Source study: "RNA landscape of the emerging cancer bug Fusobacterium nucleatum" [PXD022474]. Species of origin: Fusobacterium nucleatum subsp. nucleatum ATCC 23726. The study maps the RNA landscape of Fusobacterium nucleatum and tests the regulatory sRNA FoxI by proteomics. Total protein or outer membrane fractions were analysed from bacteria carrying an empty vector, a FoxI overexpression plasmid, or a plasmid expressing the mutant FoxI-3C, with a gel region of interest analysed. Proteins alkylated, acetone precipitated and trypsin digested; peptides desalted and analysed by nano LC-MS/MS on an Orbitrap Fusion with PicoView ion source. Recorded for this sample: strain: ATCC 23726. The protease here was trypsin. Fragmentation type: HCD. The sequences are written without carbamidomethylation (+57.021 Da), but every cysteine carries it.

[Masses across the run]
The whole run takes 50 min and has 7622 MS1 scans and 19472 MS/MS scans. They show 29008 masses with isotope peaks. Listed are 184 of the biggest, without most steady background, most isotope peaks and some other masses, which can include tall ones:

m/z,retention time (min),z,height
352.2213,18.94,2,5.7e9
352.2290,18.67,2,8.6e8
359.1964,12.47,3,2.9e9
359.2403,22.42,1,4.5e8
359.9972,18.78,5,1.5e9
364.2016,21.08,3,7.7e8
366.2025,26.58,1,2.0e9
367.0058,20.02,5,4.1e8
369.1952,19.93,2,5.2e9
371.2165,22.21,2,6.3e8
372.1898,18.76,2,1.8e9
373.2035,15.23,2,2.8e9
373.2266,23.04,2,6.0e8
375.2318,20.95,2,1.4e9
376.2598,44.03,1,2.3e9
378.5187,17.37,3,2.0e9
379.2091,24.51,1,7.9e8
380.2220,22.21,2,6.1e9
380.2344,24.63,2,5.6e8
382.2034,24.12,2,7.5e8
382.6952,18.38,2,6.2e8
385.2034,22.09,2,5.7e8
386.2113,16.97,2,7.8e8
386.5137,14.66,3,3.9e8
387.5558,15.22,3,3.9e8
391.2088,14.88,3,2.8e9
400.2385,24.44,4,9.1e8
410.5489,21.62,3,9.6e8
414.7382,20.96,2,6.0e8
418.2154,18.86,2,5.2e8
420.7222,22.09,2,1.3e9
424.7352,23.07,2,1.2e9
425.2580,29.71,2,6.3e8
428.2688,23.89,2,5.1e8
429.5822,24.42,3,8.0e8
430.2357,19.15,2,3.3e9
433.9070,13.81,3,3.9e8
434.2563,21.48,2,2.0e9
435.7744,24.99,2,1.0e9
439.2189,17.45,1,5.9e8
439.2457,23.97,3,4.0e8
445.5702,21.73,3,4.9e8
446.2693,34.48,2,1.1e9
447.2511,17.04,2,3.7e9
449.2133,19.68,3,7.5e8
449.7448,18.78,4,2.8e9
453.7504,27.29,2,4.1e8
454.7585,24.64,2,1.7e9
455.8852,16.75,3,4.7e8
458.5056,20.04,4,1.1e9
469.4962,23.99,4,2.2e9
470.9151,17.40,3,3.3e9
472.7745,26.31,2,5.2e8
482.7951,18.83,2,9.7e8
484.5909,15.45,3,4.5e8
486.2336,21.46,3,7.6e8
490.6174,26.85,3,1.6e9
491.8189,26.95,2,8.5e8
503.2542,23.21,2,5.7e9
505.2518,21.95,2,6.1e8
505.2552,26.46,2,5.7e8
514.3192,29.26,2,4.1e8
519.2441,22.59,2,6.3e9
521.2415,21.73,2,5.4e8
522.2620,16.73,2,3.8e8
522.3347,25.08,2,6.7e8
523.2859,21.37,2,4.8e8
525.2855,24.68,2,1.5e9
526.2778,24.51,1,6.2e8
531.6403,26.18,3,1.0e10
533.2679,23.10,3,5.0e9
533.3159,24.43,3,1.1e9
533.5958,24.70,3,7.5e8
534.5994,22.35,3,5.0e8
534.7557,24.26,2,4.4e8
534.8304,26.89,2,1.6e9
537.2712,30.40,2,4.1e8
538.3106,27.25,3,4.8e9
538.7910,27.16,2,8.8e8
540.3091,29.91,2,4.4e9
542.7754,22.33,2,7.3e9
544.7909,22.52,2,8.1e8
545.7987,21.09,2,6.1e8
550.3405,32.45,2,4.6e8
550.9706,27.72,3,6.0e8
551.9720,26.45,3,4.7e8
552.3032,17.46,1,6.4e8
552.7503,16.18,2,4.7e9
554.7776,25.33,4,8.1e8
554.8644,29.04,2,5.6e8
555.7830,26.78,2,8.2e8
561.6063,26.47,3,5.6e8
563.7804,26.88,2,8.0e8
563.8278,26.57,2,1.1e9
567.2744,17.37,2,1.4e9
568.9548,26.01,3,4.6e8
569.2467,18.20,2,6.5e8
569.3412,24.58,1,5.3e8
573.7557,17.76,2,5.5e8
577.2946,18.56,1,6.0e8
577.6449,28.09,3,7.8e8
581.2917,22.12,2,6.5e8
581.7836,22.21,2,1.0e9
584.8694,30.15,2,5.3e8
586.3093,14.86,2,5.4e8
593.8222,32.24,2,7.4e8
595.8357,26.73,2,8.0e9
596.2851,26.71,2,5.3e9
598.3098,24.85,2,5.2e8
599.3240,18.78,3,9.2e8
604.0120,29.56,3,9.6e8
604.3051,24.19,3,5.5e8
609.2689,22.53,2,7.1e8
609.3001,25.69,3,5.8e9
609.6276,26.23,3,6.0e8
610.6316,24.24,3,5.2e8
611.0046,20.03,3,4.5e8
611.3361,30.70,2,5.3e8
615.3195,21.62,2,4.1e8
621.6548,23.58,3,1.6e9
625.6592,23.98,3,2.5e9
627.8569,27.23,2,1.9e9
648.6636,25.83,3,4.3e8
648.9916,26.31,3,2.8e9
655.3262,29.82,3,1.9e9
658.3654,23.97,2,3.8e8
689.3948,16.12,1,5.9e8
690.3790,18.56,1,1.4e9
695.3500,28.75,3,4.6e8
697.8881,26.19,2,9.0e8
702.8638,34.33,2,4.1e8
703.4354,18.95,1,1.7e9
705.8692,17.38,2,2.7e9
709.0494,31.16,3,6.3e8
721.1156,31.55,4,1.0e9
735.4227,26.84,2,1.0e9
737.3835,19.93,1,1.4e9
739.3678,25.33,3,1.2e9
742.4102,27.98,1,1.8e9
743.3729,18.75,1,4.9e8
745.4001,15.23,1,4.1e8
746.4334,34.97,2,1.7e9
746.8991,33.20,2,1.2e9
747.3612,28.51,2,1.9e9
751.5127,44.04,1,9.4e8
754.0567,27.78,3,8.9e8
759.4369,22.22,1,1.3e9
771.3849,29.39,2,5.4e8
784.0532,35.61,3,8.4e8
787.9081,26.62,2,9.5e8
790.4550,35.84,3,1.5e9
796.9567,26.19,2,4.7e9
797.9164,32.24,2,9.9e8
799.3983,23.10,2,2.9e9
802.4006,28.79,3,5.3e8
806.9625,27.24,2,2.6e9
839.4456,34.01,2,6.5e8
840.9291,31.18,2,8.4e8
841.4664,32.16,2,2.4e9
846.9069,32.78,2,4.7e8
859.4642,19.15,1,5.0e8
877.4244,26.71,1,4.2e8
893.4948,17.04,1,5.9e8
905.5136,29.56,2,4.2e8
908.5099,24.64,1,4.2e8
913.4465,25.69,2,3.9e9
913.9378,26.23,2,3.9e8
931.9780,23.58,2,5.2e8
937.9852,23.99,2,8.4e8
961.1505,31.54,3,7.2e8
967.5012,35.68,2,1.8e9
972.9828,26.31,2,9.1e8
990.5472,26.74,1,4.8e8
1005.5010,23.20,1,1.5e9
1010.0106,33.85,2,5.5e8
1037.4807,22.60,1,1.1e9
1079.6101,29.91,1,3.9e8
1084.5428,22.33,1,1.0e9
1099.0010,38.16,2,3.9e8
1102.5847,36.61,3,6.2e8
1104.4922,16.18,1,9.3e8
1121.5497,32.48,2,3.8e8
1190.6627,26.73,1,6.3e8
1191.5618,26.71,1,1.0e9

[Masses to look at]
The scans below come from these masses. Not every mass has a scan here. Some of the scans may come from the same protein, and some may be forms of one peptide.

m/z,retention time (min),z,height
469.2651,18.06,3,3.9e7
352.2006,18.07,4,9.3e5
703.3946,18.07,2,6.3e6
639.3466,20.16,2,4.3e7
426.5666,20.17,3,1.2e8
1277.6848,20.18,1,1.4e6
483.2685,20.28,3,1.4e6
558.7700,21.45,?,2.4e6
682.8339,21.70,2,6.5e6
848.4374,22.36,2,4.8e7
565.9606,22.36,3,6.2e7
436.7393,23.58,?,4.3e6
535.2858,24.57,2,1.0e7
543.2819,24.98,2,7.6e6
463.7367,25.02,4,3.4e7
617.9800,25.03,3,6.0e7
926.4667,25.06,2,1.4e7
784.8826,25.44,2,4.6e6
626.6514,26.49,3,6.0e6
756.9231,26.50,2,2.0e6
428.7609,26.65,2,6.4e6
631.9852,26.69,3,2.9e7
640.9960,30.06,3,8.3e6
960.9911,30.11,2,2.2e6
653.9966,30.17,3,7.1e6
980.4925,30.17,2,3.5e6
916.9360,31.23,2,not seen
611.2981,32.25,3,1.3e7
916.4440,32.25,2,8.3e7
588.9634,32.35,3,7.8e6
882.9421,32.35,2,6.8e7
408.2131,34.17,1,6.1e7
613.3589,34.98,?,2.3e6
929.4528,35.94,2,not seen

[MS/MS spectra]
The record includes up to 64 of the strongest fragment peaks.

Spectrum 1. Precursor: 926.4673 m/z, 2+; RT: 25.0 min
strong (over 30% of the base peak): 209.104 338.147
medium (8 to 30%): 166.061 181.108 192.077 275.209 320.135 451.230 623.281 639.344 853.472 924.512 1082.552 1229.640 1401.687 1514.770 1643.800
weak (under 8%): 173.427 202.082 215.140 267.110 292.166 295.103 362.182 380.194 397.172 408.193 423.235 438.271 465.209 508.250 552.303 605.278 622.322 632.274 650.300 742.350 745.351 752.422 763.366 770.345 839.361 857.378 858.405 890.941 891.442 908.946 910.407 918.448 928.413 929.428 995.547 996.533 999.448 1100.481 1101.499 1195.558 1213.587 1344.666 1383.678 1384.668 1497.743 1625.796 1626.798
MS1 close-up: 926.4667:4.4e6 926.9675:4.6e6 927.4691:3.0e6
Annotated peaks:
y2	275.209
y3	438.271
y4	552.303
y5	639.344
y6	752.422
y7	853.472
y8	924.512
y9	995.547
y11	1229.640
y12	1344.666
y13	1401.687
y14	1514.770
y15	1643.800
y16²⁺	890.941
b2	209.104
b3	338.147
b4	451.230
b5	508.250
b6	623.281
b7	770.345
b8	857.378
b9	928.413
b10	999.448
b11	1100.481
b12	1213.587
y5-NH3	622.322
y13-H2O	1383.678
y13-NH3	1384.668
y14-NH3	1497.743
y15-H2O	1625.796
y15-NH3	1626.798
b3-H2O	320.135
b6-H2O	605.278
b8-H2O	839.361
b9-H2O	910.407
b12-H2O	1195.558
a2	181.108
a4	423.235
a7	742.350
int. SN	202.082
int. TL	215.140
int. HE	267.110
int. YK	292.166
int. HEI-H2O	362.182
int. HEI	380.194
y16²⁺+i	891.442
Peptide: AHEIGDFSAATLSNYKK (99%)
From: FAD dependent oxidoreductase (fixC, D5REM2)

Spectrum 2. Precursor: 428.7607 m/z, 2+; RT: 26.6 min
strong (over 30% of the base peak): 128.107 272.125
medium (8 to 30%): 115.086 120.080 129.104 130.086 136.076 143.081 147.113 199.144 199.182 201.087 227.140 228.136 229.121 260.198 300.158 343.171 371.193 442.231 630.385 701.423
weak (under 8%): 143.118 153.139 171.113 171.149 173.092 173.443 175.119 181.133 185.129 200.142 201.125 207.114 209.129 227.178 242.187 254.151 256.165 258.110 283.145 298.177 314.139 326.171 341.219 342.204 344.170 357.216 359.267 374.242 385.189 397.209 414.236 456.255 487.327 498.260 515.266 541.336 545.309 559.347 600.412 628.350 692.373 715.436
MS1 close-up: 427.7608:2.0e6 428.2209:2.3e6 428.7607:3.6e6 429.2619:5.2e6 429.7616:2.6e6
Annotated peaks:
y1	147.113
y2	260.198
y3	359.267
y5	559.347
y6	630.385
y7	701.423
b2	227.140
b3	298.177
b5	498.260
y1-H2O	129.104
y1-NH3	130.086
y2-H2O	242.187
y5-H2O	541.336
b2-H2O	209.129
a1	128.107
a2	199.144
int. AAE	272.125
int. EAV	300.158
int. AEAV	371.193
Peptide: [Acetyl]-LAAEAVIK (90%)
From: FAD dependent oxidoreductase (fixC, D5REM2)

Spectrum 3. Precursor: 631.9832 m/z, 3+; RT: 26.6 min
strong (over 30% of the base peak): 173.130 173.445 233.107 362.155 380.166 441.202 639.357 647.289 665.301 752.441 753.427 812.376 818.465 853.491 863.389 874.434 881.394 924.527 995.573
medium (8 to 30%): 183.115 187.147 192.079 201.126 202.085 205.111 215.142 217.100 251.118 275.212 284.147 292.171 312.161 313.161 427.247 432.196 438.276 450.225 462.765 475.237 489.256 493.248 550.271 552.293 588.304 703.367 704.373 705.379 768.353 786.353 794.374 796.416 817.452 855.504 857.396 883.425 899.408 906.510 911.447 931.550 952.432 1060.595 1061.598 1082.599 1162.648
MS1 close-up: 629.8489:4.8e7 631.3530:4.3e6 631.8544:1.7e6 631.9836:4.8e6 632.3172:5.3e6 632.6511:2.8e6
Compared with scan 1, this peptide measures about 42.01 Da heavier. Shared peaks include that scan's y2, y3, y5, y7 and y8. Shifted by that mass: scan 1's b2 to 251.118, b4 to 493.248, b5 to 550.271, b6 to 665.301.
Annotated peaks:
y2	275.212
y3	438.276
y5	639.357
y6	752.441
y7	853.491
y7²⁺	427.247
y8	924.527
y8²⁺	462.765
y9	995.573
y10	1082.599
b2	251.118
b3	380.166
b4	493.248
b5	550.271
b6	665.301
b7	812.376
b8	899.408
b16²⁺	874.434
y8-H2O	906.510
b2-H2O	233.107
b3-H2O	362.155
b4-H2O	475.237
b6-H2O	647.289
b8-H2O	881.394
b8-H2O²⁺	441.202
b9-H2O	952.432
int. LS-CO	173.130
int. LS-H2O	183.115
int. TL-CO	187.147
int. LS	201.126
int. SN	202.085
int. TL	215.142
int. YK	292.171
Peptide: [Acetyl]-AHEIGDFSAATLSNYKK (85%)
From: FAD dependent oxidoreductase (fixC, D5REM2)

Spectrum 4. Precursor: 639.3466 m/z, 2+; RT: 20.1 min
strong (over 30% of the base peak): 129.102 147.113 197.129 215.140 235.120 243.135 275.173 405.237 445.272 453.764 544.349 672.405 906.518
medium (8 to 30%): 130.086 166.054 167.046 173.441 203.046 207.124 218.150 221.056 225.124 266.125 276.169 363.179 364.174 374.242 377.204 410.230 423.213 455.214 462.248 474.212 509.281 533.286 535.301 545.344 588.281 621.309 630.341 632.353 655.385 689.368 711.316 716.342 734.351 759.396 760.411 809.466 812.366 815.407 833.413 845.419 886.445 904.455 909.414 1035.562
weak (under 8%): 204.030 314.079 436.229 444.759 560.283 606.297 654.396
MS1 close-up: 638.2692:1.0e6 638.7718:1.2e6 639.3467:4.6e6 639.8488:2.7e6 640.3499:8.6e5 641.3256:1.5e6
Annotated peaks:
y1	147.113
y2	218.150
y3	275.173
y4	374.242
y6	544.349
y7	672.405
y8	809.466
y8²⁺	405.237
y9	906.518
y9²⁺	453.764
y10	1035.562
b2	243.135
b5	606.297
b6	734.351
b7	833.413
b8	904.455
y1-H2O	129.102
y1-NH3	130.086
y7-NH3	655.385
y10-H2O²⁺	509.281
b2-H2O	225.124
b5-H2O	588.281
b6-H2O	716.342
b7-H2O	815.407
b8-H2O	886.445
a2	215.140
parent-H2O²⁺	630.341
int. PH-CO	207.124
int. PH	235.120
int. HQ	266.125
int. PHQ	363.179
int. HQVA	436.229
int. PHQV	462.248
int. PHQVA	533.286
int. PHQVAV	632.353
Peptide: ELEPHQVAVGAK (99%)
From: FAD dependent oxidoreductase (fixC, D5REM2)

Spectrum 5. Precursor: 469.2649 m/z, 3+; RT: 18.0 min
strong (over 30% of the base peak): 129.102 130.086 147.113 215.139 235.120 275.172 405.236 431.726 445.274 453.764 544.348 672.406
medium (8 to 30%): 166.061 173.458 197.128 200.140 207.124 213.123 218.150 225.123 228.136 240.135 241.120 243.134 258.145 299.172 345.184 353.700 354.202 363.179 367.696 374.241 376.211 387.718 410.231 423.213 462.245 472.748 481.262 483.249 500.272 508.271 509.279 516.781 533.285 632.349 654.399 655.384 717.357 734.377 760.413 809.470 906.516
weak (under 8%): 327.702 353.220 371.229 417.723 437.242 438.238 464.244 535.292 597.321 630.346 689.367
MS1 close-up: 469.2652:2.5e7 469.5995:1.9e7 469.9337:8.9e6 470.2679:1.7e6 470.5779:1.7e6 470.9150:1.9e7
Relative to scan 4, the neutral mass is about 128.09 Da heavier. Recurring here: scan 4's y3, y4, y6, y7, y8, y8²⁺, y9 and y9²⁺. Moved by the same mass: scan 4's b2 to 371.229 (b3 here), b5 to 734.377 (b6 here).
Annotated peaks:
y1	147.113
y2	218.150
y3	275.172
y4	374.241
y5	445.274
y6	544.348
y7	672.406
y8	809.470
y8²⁺	405.236
y9	906.516
y9²⁺	453.764
b2	258.145
b3	371.229
b4	500.272
b5	597.321
b6	734.377
b6²⁺	367.696
b7²⁺	431.726
b8²⁺	481.262
b9²⁺	516.781
b12²⁺	630.346
y1-H2O	129.102
y1-NH3	130.086
y2-H2O	200.140
y7-NH3	655.384
y10-H2O²⁺	509.279
b2-H2O	240.135
b2-NH3	241.120
b3-H2O	353.220
b3-NH3	354.202
b4-NH3	483.249
b6-NH3	717.357
b7-NH3²⁺	423.213
b8-NH3²⁺	472.748
b9-NH3²⁺	508.271
int. PH-CO	207.124
int. EL-CO	215.139
int. EL-H2O	225.123
int. QV	228.136
int. PH	235.120
int. EL	243.134
int. QVA	299.172
int. PHQ	363.179
int. PHQV	462.245
int. PHQVA	533.285
int. PHQVAV	632.349
Peptide: KELEPHQVAVGAK (99%)
From: FAD dependent oxidoreductase (fixC, D5REM2)

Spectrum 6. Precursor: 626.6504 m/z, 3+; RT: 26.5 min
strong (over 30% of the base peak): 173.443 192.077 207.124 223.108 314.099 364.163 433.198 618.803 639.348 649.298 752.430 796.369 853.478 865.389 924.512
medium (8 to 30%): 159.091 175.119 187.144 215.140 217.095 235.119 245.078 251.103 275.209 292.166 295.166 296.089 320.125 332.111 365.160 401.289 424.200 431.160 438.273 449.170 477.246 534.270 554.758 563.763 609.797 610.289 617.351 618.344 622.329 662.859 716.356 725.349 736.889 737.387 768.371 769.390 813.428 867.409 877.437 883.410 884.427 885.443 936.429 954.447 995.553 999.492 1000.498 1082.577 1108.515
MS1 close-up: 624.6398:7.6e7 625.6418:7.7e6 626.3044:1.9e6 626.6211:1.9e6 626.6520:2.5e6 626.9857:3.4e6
Against scan 1, the neutral mass is about 26.01 Da heavier. The peaks in common include scan 1's y2, y3, y5, y6, y7, y8 and y9. Shifted by that mass: that scan's b2 to 235.119, b3 to 364.163, b4 to 477.246, b5 to 534.270, b6 to 649.298.
Annotated peaks:
y2	275.209
y3	438.273
y5	639.348
y6	752.430
y7	853.478
y8	924.512
y9	995.553
y10	1082.577
b2	235.119
b3	364.163
b4	477.246
b5	534.270
b6	649.298
b7	796.369
b8	883.410
b9	954.447
b11²⁺	563.763
y5-NH3	622.329
y15-H2O²⁺	813.428
b8-H2O	865.389
b8-H2O²⁺	433.198
b9-H2O	936.429
b11-H2O	1108.515
b11-H2O²⁺	554.758
a2	207.124
a7	768.371
int. TL-CO	187.144
int. TL	215.140
int. YK	292.166
int. GDF	320.125
Peptide: [Delta:H(2)C(2)]-AHEIGDFSAATLSNYKK (85%)
From: FAD dependent oxidoreductase (fixC, D5REM2)

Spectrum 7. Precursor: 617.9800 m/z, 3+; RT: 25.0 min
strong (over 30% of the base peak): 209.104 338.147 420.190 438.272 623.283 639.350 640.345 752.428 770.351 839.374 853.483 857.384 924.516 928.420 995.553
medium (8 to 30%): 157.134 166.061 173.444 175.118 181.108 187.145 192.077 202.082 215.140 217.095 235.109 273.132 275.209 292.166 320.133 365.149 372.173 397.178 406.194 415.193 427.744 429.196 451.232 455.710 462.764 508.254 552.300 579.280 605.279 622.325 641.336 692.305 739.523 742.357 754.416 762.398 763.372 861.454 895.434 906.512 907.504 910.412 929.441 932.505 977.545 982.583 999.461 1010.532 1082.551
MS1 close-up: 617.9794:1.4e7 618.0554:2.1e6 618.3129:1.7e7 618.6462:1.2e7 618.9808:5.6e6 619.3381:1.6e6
Same neutral mass as scan 1, at another charge and at about the same time. Shared peaks include that scan's b10, y2, y3, y5, y6, y7, y8 and y9.
Annotated peaks:
y2	275.209
y3	438.272
y5	639.350
y6	752.428
y7	853.483
y8	924.516
y8²⁺	462.764
y9	995.553
b2	209.104
b3	338.147
b4	451.232
b5	508.254
b6	623.283
b7	770.351
b8	857.384
b8²⁺	429.196
b9	928.420
b10	999.461
y5-NH3	622.325
y8-H2O	906.512
y9-H2O	977.545
b3-H2O	320.133
b8-H2O	839.374
b8-H2O²⁺	420.190
b9-H2O	910.412
b9-H2O²⁺	455.710
a2	181.108
a7	742.357
int. TL-CO	187.145
int. SN	202.082
int. TL	215.140
int. FS	235.109
int. YK	292.166
int. SNY	365.149
Peptide: AHEIGDFSAATLSNYKK (99%)
From: FAD dependent oxidoreductase (fixC, D5REM2)

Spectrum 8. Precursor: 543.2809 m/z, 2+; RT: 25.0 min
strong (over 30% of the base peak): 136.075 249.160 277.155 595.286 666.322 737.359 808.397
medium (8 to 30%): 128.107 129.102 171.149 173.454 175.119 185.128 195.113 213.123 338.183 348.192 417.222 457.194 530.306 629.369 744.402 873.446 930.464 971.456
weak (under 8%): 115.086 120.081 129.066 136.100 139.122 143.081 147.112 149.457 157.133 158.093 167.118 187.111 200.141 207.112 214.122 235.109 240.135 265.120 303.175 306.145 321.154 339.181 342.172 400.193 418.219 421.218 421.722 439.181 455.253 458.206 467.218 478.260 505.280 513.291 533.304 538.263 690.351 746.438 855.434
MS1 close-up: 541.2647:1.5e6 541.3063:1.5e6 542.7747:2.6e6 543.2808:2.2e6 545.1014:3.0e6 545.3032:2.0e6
Annotated peaks:
y1	175.119
y2	303.175
y3	417.222
y4	530.306
y5	629.369
y6	744.402
y7	873.446
y8	930.464
b2	213.123
b3	342.172
b4	457.194
y1-NH3	158.093
y3-NH3	400.193
y7-H2O	855.434
b2-H2O	195.113
b4-H2O	439.181
a1	128.107
a2	185.128
Peptide: [Acetyl]-LGEDVINQR (85%)
From: FAD dependent oxidoreductase (fixC, D5REM2)

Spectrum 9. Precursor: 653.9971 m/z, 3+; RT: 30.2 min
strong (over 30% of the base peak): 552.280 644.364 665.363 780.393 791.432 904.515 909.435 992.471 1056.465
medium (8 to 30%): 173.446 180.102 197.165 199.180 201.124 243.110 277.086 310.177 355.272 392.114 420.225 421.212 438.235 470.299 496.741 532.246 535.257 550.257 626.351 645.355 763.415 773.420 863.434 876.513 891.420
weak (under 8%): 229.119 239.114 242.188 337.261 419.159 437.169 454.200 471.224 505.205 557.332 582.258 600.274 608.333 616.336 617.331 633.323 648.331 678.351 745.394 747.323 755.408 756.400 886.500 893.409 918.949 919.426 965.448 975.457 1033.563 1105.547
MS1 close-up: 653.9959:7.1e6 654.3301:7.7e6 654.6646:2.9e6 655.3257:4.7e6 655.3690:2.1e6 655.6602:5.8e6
Annotated peaks:
y2	310.177
y3	438.235
y4	552.280
y5	665.363
y6	780.393
y7	909.435
y8	1056.465
b2	242.188
b3	355.272
b4	470.299
b5	557.332
b6	644.364
b7	791.432
b8	904.515
y3-H2O	420.225
y3-NH3	421.212
y4-NH3	535.257
y7-H2O	891.420
y8-CH4SO	992.471
b3-H2O	337.261
b6-H2O	626.351
b7-H2O	773.420
b8-H2O	886.500
int. ID-CO	201.124
int. ID	229.119
int. NQ	243.110
int. M[Oxidation]E	277.086
int. M[Oxidation]ED	392.114
int. DSSF	437.169
int. DLNQ	471.224
Peptide: KLIDSSFIM[Oxidation]EDLNQYK (99%)
From: FAD dependent oxidoreductase (fixC, D5REM2)

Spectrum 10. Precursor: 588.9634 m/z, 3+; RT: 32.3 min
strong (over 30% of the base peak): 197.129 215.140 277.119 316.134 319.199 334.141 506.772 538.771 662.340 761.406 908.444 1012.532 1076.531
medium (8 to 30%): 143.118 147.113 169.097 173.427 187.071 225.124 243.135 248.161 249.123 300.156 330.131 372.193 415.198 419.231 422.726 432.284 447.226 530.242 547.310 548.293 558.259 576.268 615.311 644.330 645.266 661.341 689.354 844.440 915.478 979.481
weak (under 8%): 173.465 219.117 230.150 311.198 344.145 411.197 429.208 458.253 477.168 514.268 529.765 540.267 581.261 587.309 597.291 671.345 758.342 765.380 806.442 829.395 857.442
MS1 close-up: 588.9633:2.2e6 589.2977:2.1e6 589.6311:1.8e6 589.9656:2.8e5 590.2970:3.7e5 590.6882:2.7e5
Annotated peaks:
y1	147.113
y2	248.161
y3	319.199
y4	432.284
y5	547.310
y6	662.340
y7	761.406
y8	908.444
y9	979.481
y10	1076.531
y10²⁺	538.771
b2	243.135
b5	576.268
b6	689.354
b8	857.442
y2-H2O	230.150
y6-H2O	644.330
y8-CH4SO	844.440
y9-CH4SO	915.478
y10-CH4SO	1012.532
y10-CH4SO²⁺	506.772
y10-H2O²⁺	529.765
y12-NH3²⁺	615.311
b2-H2O	225.124
b3-H2O	372.193
b5-H2O	558.259
b6-H2O	671.345
a2	215.140
int. PA	169.097
int. EG	187.071
int. FE-CO	249.123
int. FE	277.119
int. EGL	300.156
int. PAM[Oxidation]	316.134
int. VDD	330.131
int. FEG	334.141
int. DDI	344.145
int. IFEG	447.226
int. M[Oxidation]VDD	477.168
Peptide: EIFEGLPAM[Oxidation]VDDIATK (99%)
From: FAD dependent oxidoreductase (fixC, D5REM2)

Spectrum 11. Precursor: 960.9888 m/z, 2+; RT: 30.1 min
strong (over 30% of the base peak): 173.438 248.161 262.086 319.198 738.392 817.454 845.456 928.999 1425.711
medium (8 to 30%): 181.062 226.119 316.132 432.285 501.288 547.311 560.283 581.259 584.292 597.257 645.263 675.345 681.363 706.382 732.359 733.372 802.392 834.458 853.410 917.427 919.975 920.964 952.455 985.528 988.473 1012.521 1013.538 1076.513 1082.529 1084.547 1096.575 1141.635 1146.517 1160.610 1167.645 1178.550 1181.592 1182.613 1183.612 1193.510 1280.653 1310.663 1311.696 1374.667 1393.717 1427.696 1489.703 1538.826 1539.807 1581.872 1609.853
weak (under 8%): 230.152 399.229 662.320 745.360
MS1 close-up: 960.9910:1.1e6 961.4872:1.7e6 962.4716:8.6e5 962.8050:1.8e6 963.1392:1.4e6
Compared with scan 10, this peptide measures about 156.09 Da heavier. Recurring here: scan 10's y2, y3, y4, y5 and y10. Moved by the same mass: scan 10's b2 to 399.229 (b3 here), b5 to 732.359 (b6 here), b6 to 845.456 (b7 here), b8 to 1013.538 (b9 here).
Annotated peaks:
y2	248.161
y3	319.198
y4	432.285
y5	547.311
y10	1076.513
b3	399.229
b5	675.345
b6	732.359
b7	845.456
b9	1013.538
b12	1374.667
b13	1489.703
b13²⁺	745.360
y2-H2O	230.152
b10-CH4SO	1096.575
b13-CH4SO	1425.711
a7	817.454
parent-CH4SO²⁺	928.999
int. PAM[Oxidation]	316.132
Peptide: REIFEGLPAM[Oxidation]VDDIATK (99%)
From: FAD dependent oxidoreductase (fixC, D5REM2)

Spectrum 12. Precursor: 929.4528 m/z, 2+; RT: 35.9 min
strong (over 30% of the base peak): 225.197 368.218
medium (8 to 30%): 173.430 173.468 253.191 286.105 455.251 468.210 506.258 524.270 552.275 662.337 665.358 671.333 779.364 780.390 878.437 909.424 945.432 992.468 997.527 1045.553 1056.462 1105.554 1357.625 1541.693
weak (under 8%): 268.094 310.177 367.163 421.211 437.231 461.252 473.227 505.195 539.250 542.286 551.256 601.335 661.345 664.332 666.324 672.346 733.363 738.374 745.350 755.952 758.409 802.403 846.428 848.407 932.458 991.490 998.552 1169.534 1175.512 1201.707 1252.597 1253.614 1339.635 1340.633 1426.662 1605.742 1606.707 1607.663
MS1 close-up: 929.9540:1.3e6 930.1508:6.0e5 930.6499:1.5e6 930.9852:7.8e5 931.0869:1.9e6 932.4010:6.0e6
Relative to scan 9, the neutral mass is about 102.08 Da lighter. The peaks in common include that scan's y2, y4, y5, y6, y7 and y8. Shifted by that mass: scan 9's b3 to 253.191 (b2 here), b4 to 368.218 (b3 here), b5 to 455.251 (b4 here), b6 to 542.286 (b5 here).
Annotated peaks:
y2	310.177
y4	552.275
y5	665.358
y6	780.390
y7	909.424
y8	1056.462
y9	1169.534
b2	253.191
b3	368.218
b4	455.251
b5	542.286
y3-NH3	421.211
y8-CH4SO	992.468
y9-CH4SO	1105.554
b4-H2O	437.231
b5-H2O	524.270
b6-H2O	671.333
b10-H2O	1175.512
a2	225.197
int. IM[Oxidation]ED	505.195
Peptide: [Delta:H(2)C(2)]-LIDSSFIM[Oxidation]EDLNQYK (85%)
From: FAD dependent oxidoreductase (fixC, D5REM2)

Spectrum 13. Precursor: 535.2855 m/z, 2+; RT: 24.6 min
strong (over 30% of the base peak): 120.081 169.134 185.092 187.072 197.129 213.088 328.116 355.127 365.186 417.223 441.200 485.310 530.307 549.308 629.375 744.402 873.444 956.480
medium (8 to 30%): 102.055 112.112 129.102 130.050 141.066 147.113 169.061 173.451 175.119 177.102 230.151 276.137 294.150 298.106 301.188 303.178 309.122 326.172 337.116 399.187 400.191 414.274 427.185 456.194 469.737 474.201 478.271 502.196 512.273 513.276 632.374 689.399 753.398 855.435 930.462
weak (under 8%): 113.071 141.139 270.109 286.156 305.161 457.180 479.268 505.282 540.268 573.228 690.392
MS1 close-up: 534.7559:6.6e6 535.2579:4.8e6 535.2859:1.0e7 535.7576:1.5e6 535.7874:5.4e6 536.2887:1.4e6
Against scan 8, the neutral mass is about 15.99 Da lighter. Recurring here: scan 8's y1, y2, y3, y4, y5, y6, y7 and y8. Shifted by that mass: scan 8's b2 to 197.129, b3 to 326.172, b4 to 441.200.
Annotated peaks:
y1	175.119
y2	303.178
y3	417.223
y4	530.307
y5	629.375
y6	744.402
y7	873.444
y8	930.462
b2	197.129
b3	326.172
b4	441.200
b5	540.268
y3-NH3	400.191
y4-NH3	513.276
y7-H2O	855.435
a1	112.112
a2	169.134
a5	512.273
int. GE-H2O	169.061
int. GE	187.072
imm. E	102.055
Peptide: [Delta:H(2)C(2)]-LGEDVINQR (85%)
From: FAD dependent oxidoreductase (fixC, D5REM2)

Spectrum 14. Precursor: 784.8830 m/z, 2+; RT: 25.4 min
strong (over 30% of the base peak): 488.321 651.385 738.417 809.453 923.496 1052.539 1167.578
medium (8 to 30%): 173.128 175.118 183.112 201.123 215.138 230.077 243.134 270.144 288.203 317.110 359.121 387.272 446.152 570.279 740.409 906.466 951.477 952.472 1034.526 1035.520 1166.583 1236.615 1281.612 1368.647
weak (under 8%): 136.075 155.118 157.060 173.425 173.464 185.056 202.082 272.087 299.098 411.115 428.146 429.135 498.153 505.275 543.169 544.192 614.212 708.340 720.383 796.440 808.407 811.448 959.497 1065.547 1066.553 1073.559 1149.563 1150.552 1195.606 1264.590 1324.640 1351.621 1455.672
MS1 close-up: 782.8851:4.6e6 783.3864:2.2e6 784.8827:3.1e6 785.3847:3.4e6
Annotated peaks:
y1	175.118
y2	288.203
y3	387.272
y4	488.321
y5	651.385
y6	738.417
y7	809.453
y8	923.496
y9	1052.539
y10	1166.583
y11	1281.612
y12	1368.647
y13	1455.672
b2	201.123
y8-NH3	906.466
y9-H2O	1034.526
y9-NH3	1035.520
y10-NH3	1149.563
y11-NH3	1264.590
y12-NH3	1351.621
b2-H2O	183.112
b3-H2O	270.144
a2	173.128
int. N[Deamidated]N-CO	202.082
int. N[Deamidated]N	230.077
int. SN[Deamidated]N-H2O	299.098
int. SN[Deamidated]N	317.110
int. N[Deamidated]NE	359.121
int. SN[Deamidated]NE	446.152
imm. Y	136.075
y10+i	1167.578
Peptide: LSSN[Deamidated]NENASYTVLR (50%); or LSSNN[Deamidated]ENASYTVLR (50%)
The peaks do not settle the modification site.
From: FAD dependent oxidoreductase (fixC, D5REM2)

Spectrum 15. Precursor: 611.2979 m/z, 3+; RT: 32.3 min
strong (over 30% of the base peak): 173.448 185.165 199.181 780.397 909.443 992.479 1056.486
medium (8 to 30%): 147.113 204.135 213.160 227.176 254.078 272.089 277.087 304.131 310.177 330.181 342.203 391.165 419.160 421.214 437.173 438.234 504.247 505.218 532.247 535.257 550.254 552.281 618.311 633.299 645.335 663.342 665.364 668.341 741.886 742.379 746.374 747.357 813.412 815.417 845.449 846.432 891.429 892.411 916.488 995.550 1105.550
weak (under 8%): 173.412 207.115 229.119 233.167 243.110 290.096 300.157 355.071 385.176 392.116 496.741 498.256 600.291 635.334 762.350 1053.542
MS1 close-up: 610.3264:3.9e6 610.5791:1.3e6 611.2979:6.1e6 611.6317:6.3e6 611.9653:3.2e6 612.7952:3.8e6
Against scan 12, the neutral mass is about 26.02 Da lighter. Shared peaks include that scan's y2, y4, y5, y6 and y7. Moved by the same mass: scan 12's b2 to 227.176, b3 to 342.203.
Annotated peaks:
y1	147.113
y2	310.177
y3	438.234
y4	552.281
y5	665.364
y6	780.397
y7	909.443
y8	1056.486
b2	227.176
b3	342.203
b6	663.342
y3-NH3	421.214
y4-NH3	535.257
y7-H2O	891.429
y7-NH3	892.411
y9-CH4SO	1105.550
b5-H2O	498.256
b6-H2O	645.335
a2	199.181
int. ID	229.119
int. NQ	243.110
int. M[Oxidation]E	277.087
int. M[Oxidation]ED	392.116
Peptide: LIDSSFIM[Oxidation]EDLNQYK (99%)
From: FAD dependent oxidoreductase (fixC, D5REM2)

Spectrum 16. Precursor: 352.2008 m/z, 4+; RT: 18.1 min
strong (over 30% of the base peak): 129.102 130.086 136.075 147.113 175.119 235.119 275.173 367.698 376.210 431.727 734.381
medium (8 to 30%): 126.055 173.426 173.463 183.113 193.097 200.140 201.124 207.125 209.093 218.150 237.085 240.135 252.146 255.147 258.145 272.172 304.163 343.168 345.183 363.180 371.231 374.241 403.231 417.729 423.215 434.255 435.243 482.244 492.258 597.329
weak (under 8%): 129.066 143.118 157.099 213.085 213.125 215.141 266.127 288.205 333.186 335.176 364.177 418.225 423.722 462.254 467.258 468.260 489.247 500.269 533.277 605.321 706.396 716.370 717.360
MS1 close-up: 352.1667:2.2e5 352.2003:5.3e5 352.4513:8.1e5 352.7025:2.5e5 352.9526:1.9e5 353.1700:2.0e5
Same neutral mass as scan 5, at another charge and at about the same time. Recurring here: that scan's b5, b6, b6²⁺, b7²⁺, y1, y2, y3 and y4.
Annotated peaks:
y1	147.113
y2	218.150
y3	275.173
y4	374.241
b2	258.145
b3	371.231
b4	500.269
b5	597.329
b6	734.381
b6²⁺	367.698
b7²⁺	431.727
y1-H2O	129.102
y1-NH3	130.086
y2-H2O	200.140
y2-NH3	201.124
b2-H2O	240.135
b6-H2O	716.370
b6-NH3	717.360
b7-NH3²⁺	423.215
int. PHQ	363.180
Peptide: KELEPHQVAVGAK (99%)
From: FAD dependent oxidoreductase (fixC, D5REM2)

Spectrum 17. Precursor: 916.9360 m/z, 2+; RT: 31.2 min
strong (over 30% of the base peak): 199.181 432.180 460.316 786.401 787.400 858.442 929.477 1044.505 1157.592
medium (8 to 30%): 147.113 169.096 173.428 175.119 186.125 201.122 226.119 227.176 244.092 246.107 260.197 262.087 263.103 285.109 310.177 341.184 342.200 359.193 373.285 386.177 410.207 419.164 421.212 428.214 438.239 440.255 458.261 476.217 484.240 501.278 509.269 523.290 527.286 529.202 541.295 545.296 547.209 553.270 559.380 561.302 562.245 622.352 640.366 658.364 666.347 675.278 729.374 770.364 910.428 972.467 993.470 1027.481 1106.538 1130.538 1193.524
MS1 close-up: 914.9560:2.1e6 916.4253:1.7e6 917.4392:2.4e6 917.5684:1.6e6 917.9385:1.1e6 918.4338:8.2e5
Against scan 15, this peptide measures about 0.99 Da heavier. Recurring here: scan 15's b2, b3, y1, y2 and y3. Moved by the same mass: scan 15's y4 to 553.270, y5 to 666.347, y7 to 910.428.
Annotated peaks:
y1	147.113
y2	310.177
y3	438.239
y4	553.270
y5	666.347
y7	910.428
b2	227.176
b3	342.200
y3-NH3	421.212
y9-CH4SO	1106.538
a2	199.181
Peptide: LIDSSFIM[Oxidation]EDLN[Deamidated]QYK (90%)
From: FAD dependent oxidoreductase (fixC, D5REM2)

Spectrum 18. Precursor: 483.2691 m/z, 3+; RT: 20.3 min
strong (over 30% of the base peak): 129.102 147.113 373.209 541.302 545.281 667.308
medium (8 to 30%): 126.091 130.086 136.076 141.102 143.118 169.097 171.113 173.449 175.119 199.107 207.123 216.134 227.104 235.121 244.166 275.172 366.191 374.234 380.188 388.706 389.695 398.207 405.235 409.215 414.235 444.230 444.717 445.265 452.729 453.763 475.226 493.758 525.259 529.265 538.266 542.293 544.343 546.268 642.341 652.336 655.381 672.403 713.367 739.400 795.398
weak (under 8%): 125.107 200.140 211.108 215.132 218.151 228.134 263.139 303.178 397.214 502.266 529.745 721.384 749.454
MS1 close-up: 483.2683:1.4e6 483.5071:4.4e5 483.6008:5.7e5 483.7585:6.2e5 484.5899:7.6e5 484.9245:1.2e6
Against scan 16, the neutral mass is about 42.01 Da heavier. Shared peaks include that scan's y1, y2, y3 and y4. Moved by the same mass, divided by the ion's charge: that scan's b6²⁺ to 388.706, b7²⁺ to 452.729.
Annotated peaks:
y1	147.113
y2	218.151
y3	275.172
y4	374.234
y6	544.343
y7	672.403
y8²⁺	405.235
y9²⁺	453.763
b1	171.113
b3²⁺	207.123
b6²⁺	388.706
b7²⁺	452.729
b8²⁺	502.266
y1-H2O	129.102
y1-NH3	130.086
y2-H2O	200.140
y7-NH3	655.381
b4-NH3	525.259
b6-NH3²⁺	380.188
b8-NH3²⁺	493.758
b9-NH3²⁺	529.265
b12-H2O²⁺	642.341
a1	143.118
int. AVG	228.134
Peptide: [Acetyl]-KELEPHQVAVGAK (85%)
From: FAD dependent oxidoreductase (fixC, D5REM2)

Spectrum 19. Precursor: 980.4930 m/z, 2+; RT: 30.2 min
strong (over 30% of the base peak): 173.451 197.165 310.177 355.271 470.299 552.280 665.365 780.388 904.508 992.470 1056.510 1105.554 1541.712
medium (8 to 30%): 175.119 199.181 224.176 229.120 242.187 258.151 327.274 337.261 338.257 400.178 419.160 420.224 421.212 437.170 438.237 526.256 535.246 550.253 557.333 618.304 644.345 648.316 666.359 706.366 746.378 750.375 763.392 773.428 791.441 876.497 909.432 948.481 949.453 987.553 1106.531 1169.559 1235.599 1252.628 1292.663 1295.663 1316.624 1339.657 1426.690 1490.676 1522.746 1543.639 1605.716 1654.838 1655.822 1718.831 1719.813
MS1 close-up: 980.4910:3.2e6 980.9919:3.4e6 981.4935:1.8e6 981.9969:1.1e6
Same neutral mass as scan 9, in a different charge state and at about the same time. The peaks in common include that scan's b7, b8, y2, y3, y4, y5, y6 and y7.
Annotated peaks:
y2	310.177
y3	438.237
y4	552.280
y5	665.365
y6	780.388
y7	909.432
y9	1169.559
y10	1316.624
y12	1490.676
y13	1605.716
b2	242.187
b3	355.271
b4	470.299
b5	557.333
b7	791.441
b8	904.508
b11²⁺	648.316
b13	1522.746
y3-H2O	420.224
y3-NH3	421.212
y4-NH3	535.246
y8-CH4SO	992.470
y9-CH4SO	1105.554
y10-CH4SO	1252.628
y11-CH4SO	1339.657
y12-CH4SO	1426.690
y13-CH4SO	1541.712
b2-H2O	224.176
b3-H2O	337.261
b7-H2O	773.428
b9-CH4SO	987.553
a3	327.274
int. ID	229.120
int. DSSF	437.170
Peptide: KLIDSSFIM[Oxidation]EDLNQYK (99%)
From: FAD dependent oxidoreductase (fixC, D5REM2)

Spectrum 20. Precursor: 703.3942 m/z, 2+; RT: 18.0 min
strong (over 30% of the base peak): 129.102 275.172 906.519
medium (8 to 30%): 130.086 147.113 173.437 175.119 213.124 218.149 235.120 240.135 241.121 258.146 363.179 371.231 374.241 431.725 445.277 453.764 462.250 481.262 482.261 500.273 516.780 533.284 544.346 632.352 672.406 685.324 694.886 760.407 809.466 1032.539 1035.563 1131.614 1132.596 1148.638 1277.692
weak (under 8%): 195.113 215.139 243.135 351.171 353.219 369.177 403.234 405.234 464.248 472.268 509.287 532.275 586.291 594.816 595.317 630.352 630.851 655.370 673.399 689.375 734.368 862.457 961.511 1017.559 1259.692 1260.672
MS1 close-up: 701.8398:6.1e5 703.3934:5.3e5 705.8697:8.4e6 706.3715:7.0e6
The same neutral mass as scan 16, at another charge and at about the same time. Recurring here: that scan's b2, b3, b4, b7²⁺, y1, y2, y3 and y4.
Annotated peaks:
y1	147.113
y2	218.149
y3	275.172
y4	374.241
y5	445.277
y6	544.346
y7	672.406
y8	809.466
y8²⁺	405.234
y9	906.519
y9²⁺	453.764
y10	1035.563
y11	1148.638
y12	1277.692
b2	258.146
b3	371.231
b4	500.273
b7	862.457
b7²⁺	431.725
b8	961.511
b8²⁺	481.262
b9	1032.539
b9²⁺	516.780
b10	1131.614
b11²⁺	594.816
b12	1259.692
b12²⁺	630.352
y1-H2O	129.102
y1-NH3	130.086
y7-NH3	655.370
y10-H2O	1017.559
y10-H2O²⁺	509.287
y12-NH3	1260.672
b2-H2O	240.135
b2-NH3	241.121
b3-H2O	353.219
b4-H2O	482.261
parent-NH3²⁺	694.886
int. EL-CO	215.139
int. PH	235.120
int. EL	243.135
int. PHQ	363.179
int. PHQV	462.250
int. PHQVA	533.284
int. PHQVAV	632.352
b11²⁺+i	595.317
b12²⁺+i	630.851
Peptide: KELEPHQVAVGAK (99%)
From: FAD dependent oxidoreductase (fixC, D5REM2)

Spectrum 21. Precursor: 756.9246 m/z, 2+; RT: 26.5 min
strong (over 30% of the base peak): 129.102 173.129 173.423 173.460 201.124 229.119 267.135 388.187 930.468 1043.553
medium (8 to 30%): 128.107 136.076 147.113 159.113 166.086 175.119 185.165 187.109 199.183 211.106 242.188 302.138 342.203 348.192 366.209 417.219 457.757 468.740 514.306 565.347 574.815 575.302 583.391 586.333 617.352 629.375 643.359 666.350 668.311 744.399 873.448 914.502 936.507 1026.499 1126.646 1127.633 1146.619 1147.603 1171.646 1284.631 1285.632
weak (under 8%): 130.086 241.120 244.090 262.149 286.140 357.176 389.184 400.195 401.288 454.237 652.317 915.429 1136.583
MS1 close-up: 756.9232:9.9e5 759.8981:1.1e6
Relative to scan 8, this peptide measures about 427.29 Da heavier. Recurring here: scan 8's y1, y3, y5, y6, y7 and y8.
Annotated peaks:
y1	175.119
y3	417.219
y5	629.375
y6	744.399
y7	873.448
y8	930.468
y9	1043.553
y10	1171.646
y10²⁺	586.333
b2	229.119
b3	342.203
b5	583.391
y3-NH3	400.195
b2-H2O	211.106
a2	201.124
Peptide: EVIKLGEDVINQR (99%)
From: FAD dependent oxidoreductase (fixC, D5REM2)

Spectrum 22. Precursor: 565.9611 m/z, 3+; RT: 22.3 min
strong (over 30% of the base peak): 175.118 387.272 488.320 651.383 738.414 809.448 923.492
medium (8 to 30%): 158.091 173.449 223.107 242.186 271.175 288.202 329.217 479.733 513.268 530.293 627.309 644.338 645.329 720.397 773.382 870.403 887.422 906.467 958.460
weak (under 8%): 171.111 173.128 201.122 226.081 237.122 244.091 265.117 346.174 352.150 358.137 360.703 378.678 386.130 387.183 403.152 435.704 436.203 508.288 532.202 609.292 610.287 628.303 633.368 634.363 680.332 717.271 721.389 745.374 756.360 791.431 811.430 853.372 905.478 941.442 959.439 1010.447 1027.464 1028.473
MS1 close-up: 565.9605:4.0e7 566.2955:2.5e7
Annotated peaks:
y1	175.118
y2	288.202
y3	387.272
y4	488.320
y5	651.383
y6	738.414
y7	809.448
y8	923.492
b2	242.186
b3	329.217
b5	530.293
b6	644.338
b7	773.382
b8	887.422
b9	958.460
b9²⁺	479.733
y1-NH3	158.091
y2-NH3	271.175
y5-H2O	633.368
y5-NH3	634.363
y6-H2O	720.397
y6-NH3	721.389
y6-H2O²⁺	360.703
y7-H2O	791.431
y8-H2O	905.478
y8-NH3	906.467
b5-NH3	513.268
b6-NH3	627.309
b7-NH3	756.360
b7-NH3²⁺	378.678
b8-NH3	870.403
b8-NH3²⁺	435.704
b9-NH3	941.442
b10-NH3	1028.473
int. LS-CO	173.128
int. LS	201.122
int. NE-H2O	226.081
int. YT-CO	237.122
int. NE	244.091
int. YT	265.117
int. SYT	352.150
int. NNE	358.137
b8-NH3²⁺+i	436.203
Peptide: KLSSNNENASYTVLR (99%)
From: FAD dependent oxidoreductase (fixC, D5REM2)

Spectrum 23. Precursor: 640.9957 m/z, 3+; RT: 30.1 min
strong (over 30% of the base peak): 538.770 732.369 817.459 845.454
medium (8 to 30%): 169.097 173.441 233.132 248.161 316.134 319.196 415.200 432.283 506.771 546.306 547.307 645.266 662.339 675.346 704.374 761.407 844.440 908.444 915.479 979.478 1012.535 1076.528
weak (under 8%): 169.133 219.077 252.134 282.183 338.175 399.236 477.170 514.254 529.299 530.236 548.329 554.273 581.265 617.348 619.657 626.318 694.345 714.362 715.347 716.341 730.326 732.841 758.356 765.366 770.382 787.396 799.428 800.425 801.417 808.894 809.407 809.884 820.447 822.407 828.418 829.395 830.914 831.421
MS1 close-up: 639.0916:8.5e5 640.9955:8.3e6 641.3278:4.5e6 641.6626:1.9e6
The same neutral mass as scan 11, at another charge and at about the same time. The peaks in common include scan 11's b5, b6, b7, y2, y3, y4, y5 and y10.
Annotated peaks:
y2	248.161
y3	319.196
y4	432.283
y5	547.307
y6	662.339
y7	761.407
y8	908.444
y9	979.478
y10	1076.528
y10²⁺	538.770
b3	399.236
b4	546.306
b5	675.346
b5²⁺	338.175
b6	732.369
b7	845.454
y5-H2O	529.299
y8-CH4SO	844.440
y9-CH4SO	915.479
y10-CH4SO	1012.535
y10-CH4SO²⁺	506.771
y15-H2O²⁺	809.407
b6-H2O	714.362
b6-NH3	715.347
b7-NH3	828.418
a6	704.374
a7	817.459
int. PA	169.097
int. LPA	282.183
int. PAM[Oxidation]	316.134
int. PAM[Oxidation]V	415.200
int. M[Oxidation]VDD	477.170
Peptide: REIFEGLPAM[Oxidation]VDDIATK (99%)
From: FAD dependent oxidoreductase (fixC, D5REM2)

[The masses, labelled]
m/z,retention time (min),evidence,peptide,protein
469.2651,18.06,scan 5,KELEPHQVAVGAK,fixC
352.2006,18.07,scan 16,KELEPHQVAVGAK,fixC
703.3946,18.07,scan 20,KELEPHQVAVGAK,fixC
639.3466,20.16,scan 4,ELEPHQVAVGAK,fixC
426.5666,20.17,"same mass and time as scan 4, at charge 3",ELEPHQVAVGAK,fixC
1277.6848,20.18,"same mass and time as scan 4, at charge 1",ELEPHQVAVGAK,fixC
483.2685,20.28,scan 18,[Acetyl]-KELEPHQVAVGAK,fixC
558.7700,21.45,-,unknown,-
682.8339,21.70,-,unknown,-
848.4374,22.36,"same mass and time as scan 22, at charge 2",KLSSNNENASYTVLR,fixC
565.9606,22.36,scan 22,KLSSNNENASYTVLR,fixC
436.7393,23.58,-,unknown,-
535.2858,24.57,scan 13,[Delta:H(2)C(2)]-LGEDVINQR,fixC
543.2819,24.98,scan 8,[Acetyl]-LGEDVINQR,fixC
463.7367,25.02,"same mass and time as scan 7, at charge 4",AHEIGDFSAATLSNYKK,fixC
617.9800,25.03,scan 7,AHEIGDFSAATLSNYKK,fixC
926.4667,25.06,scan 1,AHEIGDFSAATLSNYKK,fixC
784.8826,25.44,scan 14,LSSN[Deamidated]NENASYTVLR (site uncertain),fixC
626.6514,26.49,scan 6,[Delta:H(2)C(2)]-AHEIGDFSAATLSNYKK,fixC
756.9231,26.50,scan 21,EVIKLGEDVINQR,fixC
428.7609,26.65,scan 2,[Acetyl]-LAAEAVIK,fixC
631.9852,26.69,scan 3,[Acetyl]-AHEIGDFSAATLSNYKK,fixC
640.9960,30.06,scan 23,REIFEGLPAM[Oxidation]VDDIATK,fixC
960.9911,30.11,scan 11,REIFEGLPAM[Oxidation]VDDIATK,fixC
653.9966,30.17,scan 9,KLIDSSFIM[Oxidation]EDLNQYK,fixC
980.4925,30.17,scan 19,KLIDSSFIM[Oxidation]EDLNQYK,fixC
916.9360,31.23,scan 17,LIDSSFIM[Oxidation]EDLN[Deamidated]QYK,fixC
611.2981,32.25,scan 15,LIDSSFIM[Oxidation]EDLNQYK,fixC
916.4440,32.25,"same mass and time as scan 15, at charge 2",LIDSSFIM[Oxidation]EDLNQYK,fixC
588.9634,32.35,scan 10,EIFEGLPAM[Oxidation]VDDIATK,fixC
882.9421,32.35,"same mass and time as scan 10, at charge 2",EIFEGLPAM[Oxidation]VDDIATK,fixC
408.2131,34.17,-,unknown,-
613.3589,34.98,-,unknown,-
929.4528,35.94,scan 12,[Delta:H(2)C(2)]-LIDSSFIM[Oxidation]EDLNQYK,fixC

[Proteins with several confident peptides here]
- Scans 1, 2, 3, 4, 5, 6, 7, 8, 9, 10, 11, 12, 13, 14, 15, 16, 17, 18, 19, 20, 21, 22 and 23: 12 peptides of FAD dependent oxidoreductase (fixC, D5REM2). These scans cover residues 94-108, 175-200, 327-366 and 375-391 of its 431 residues.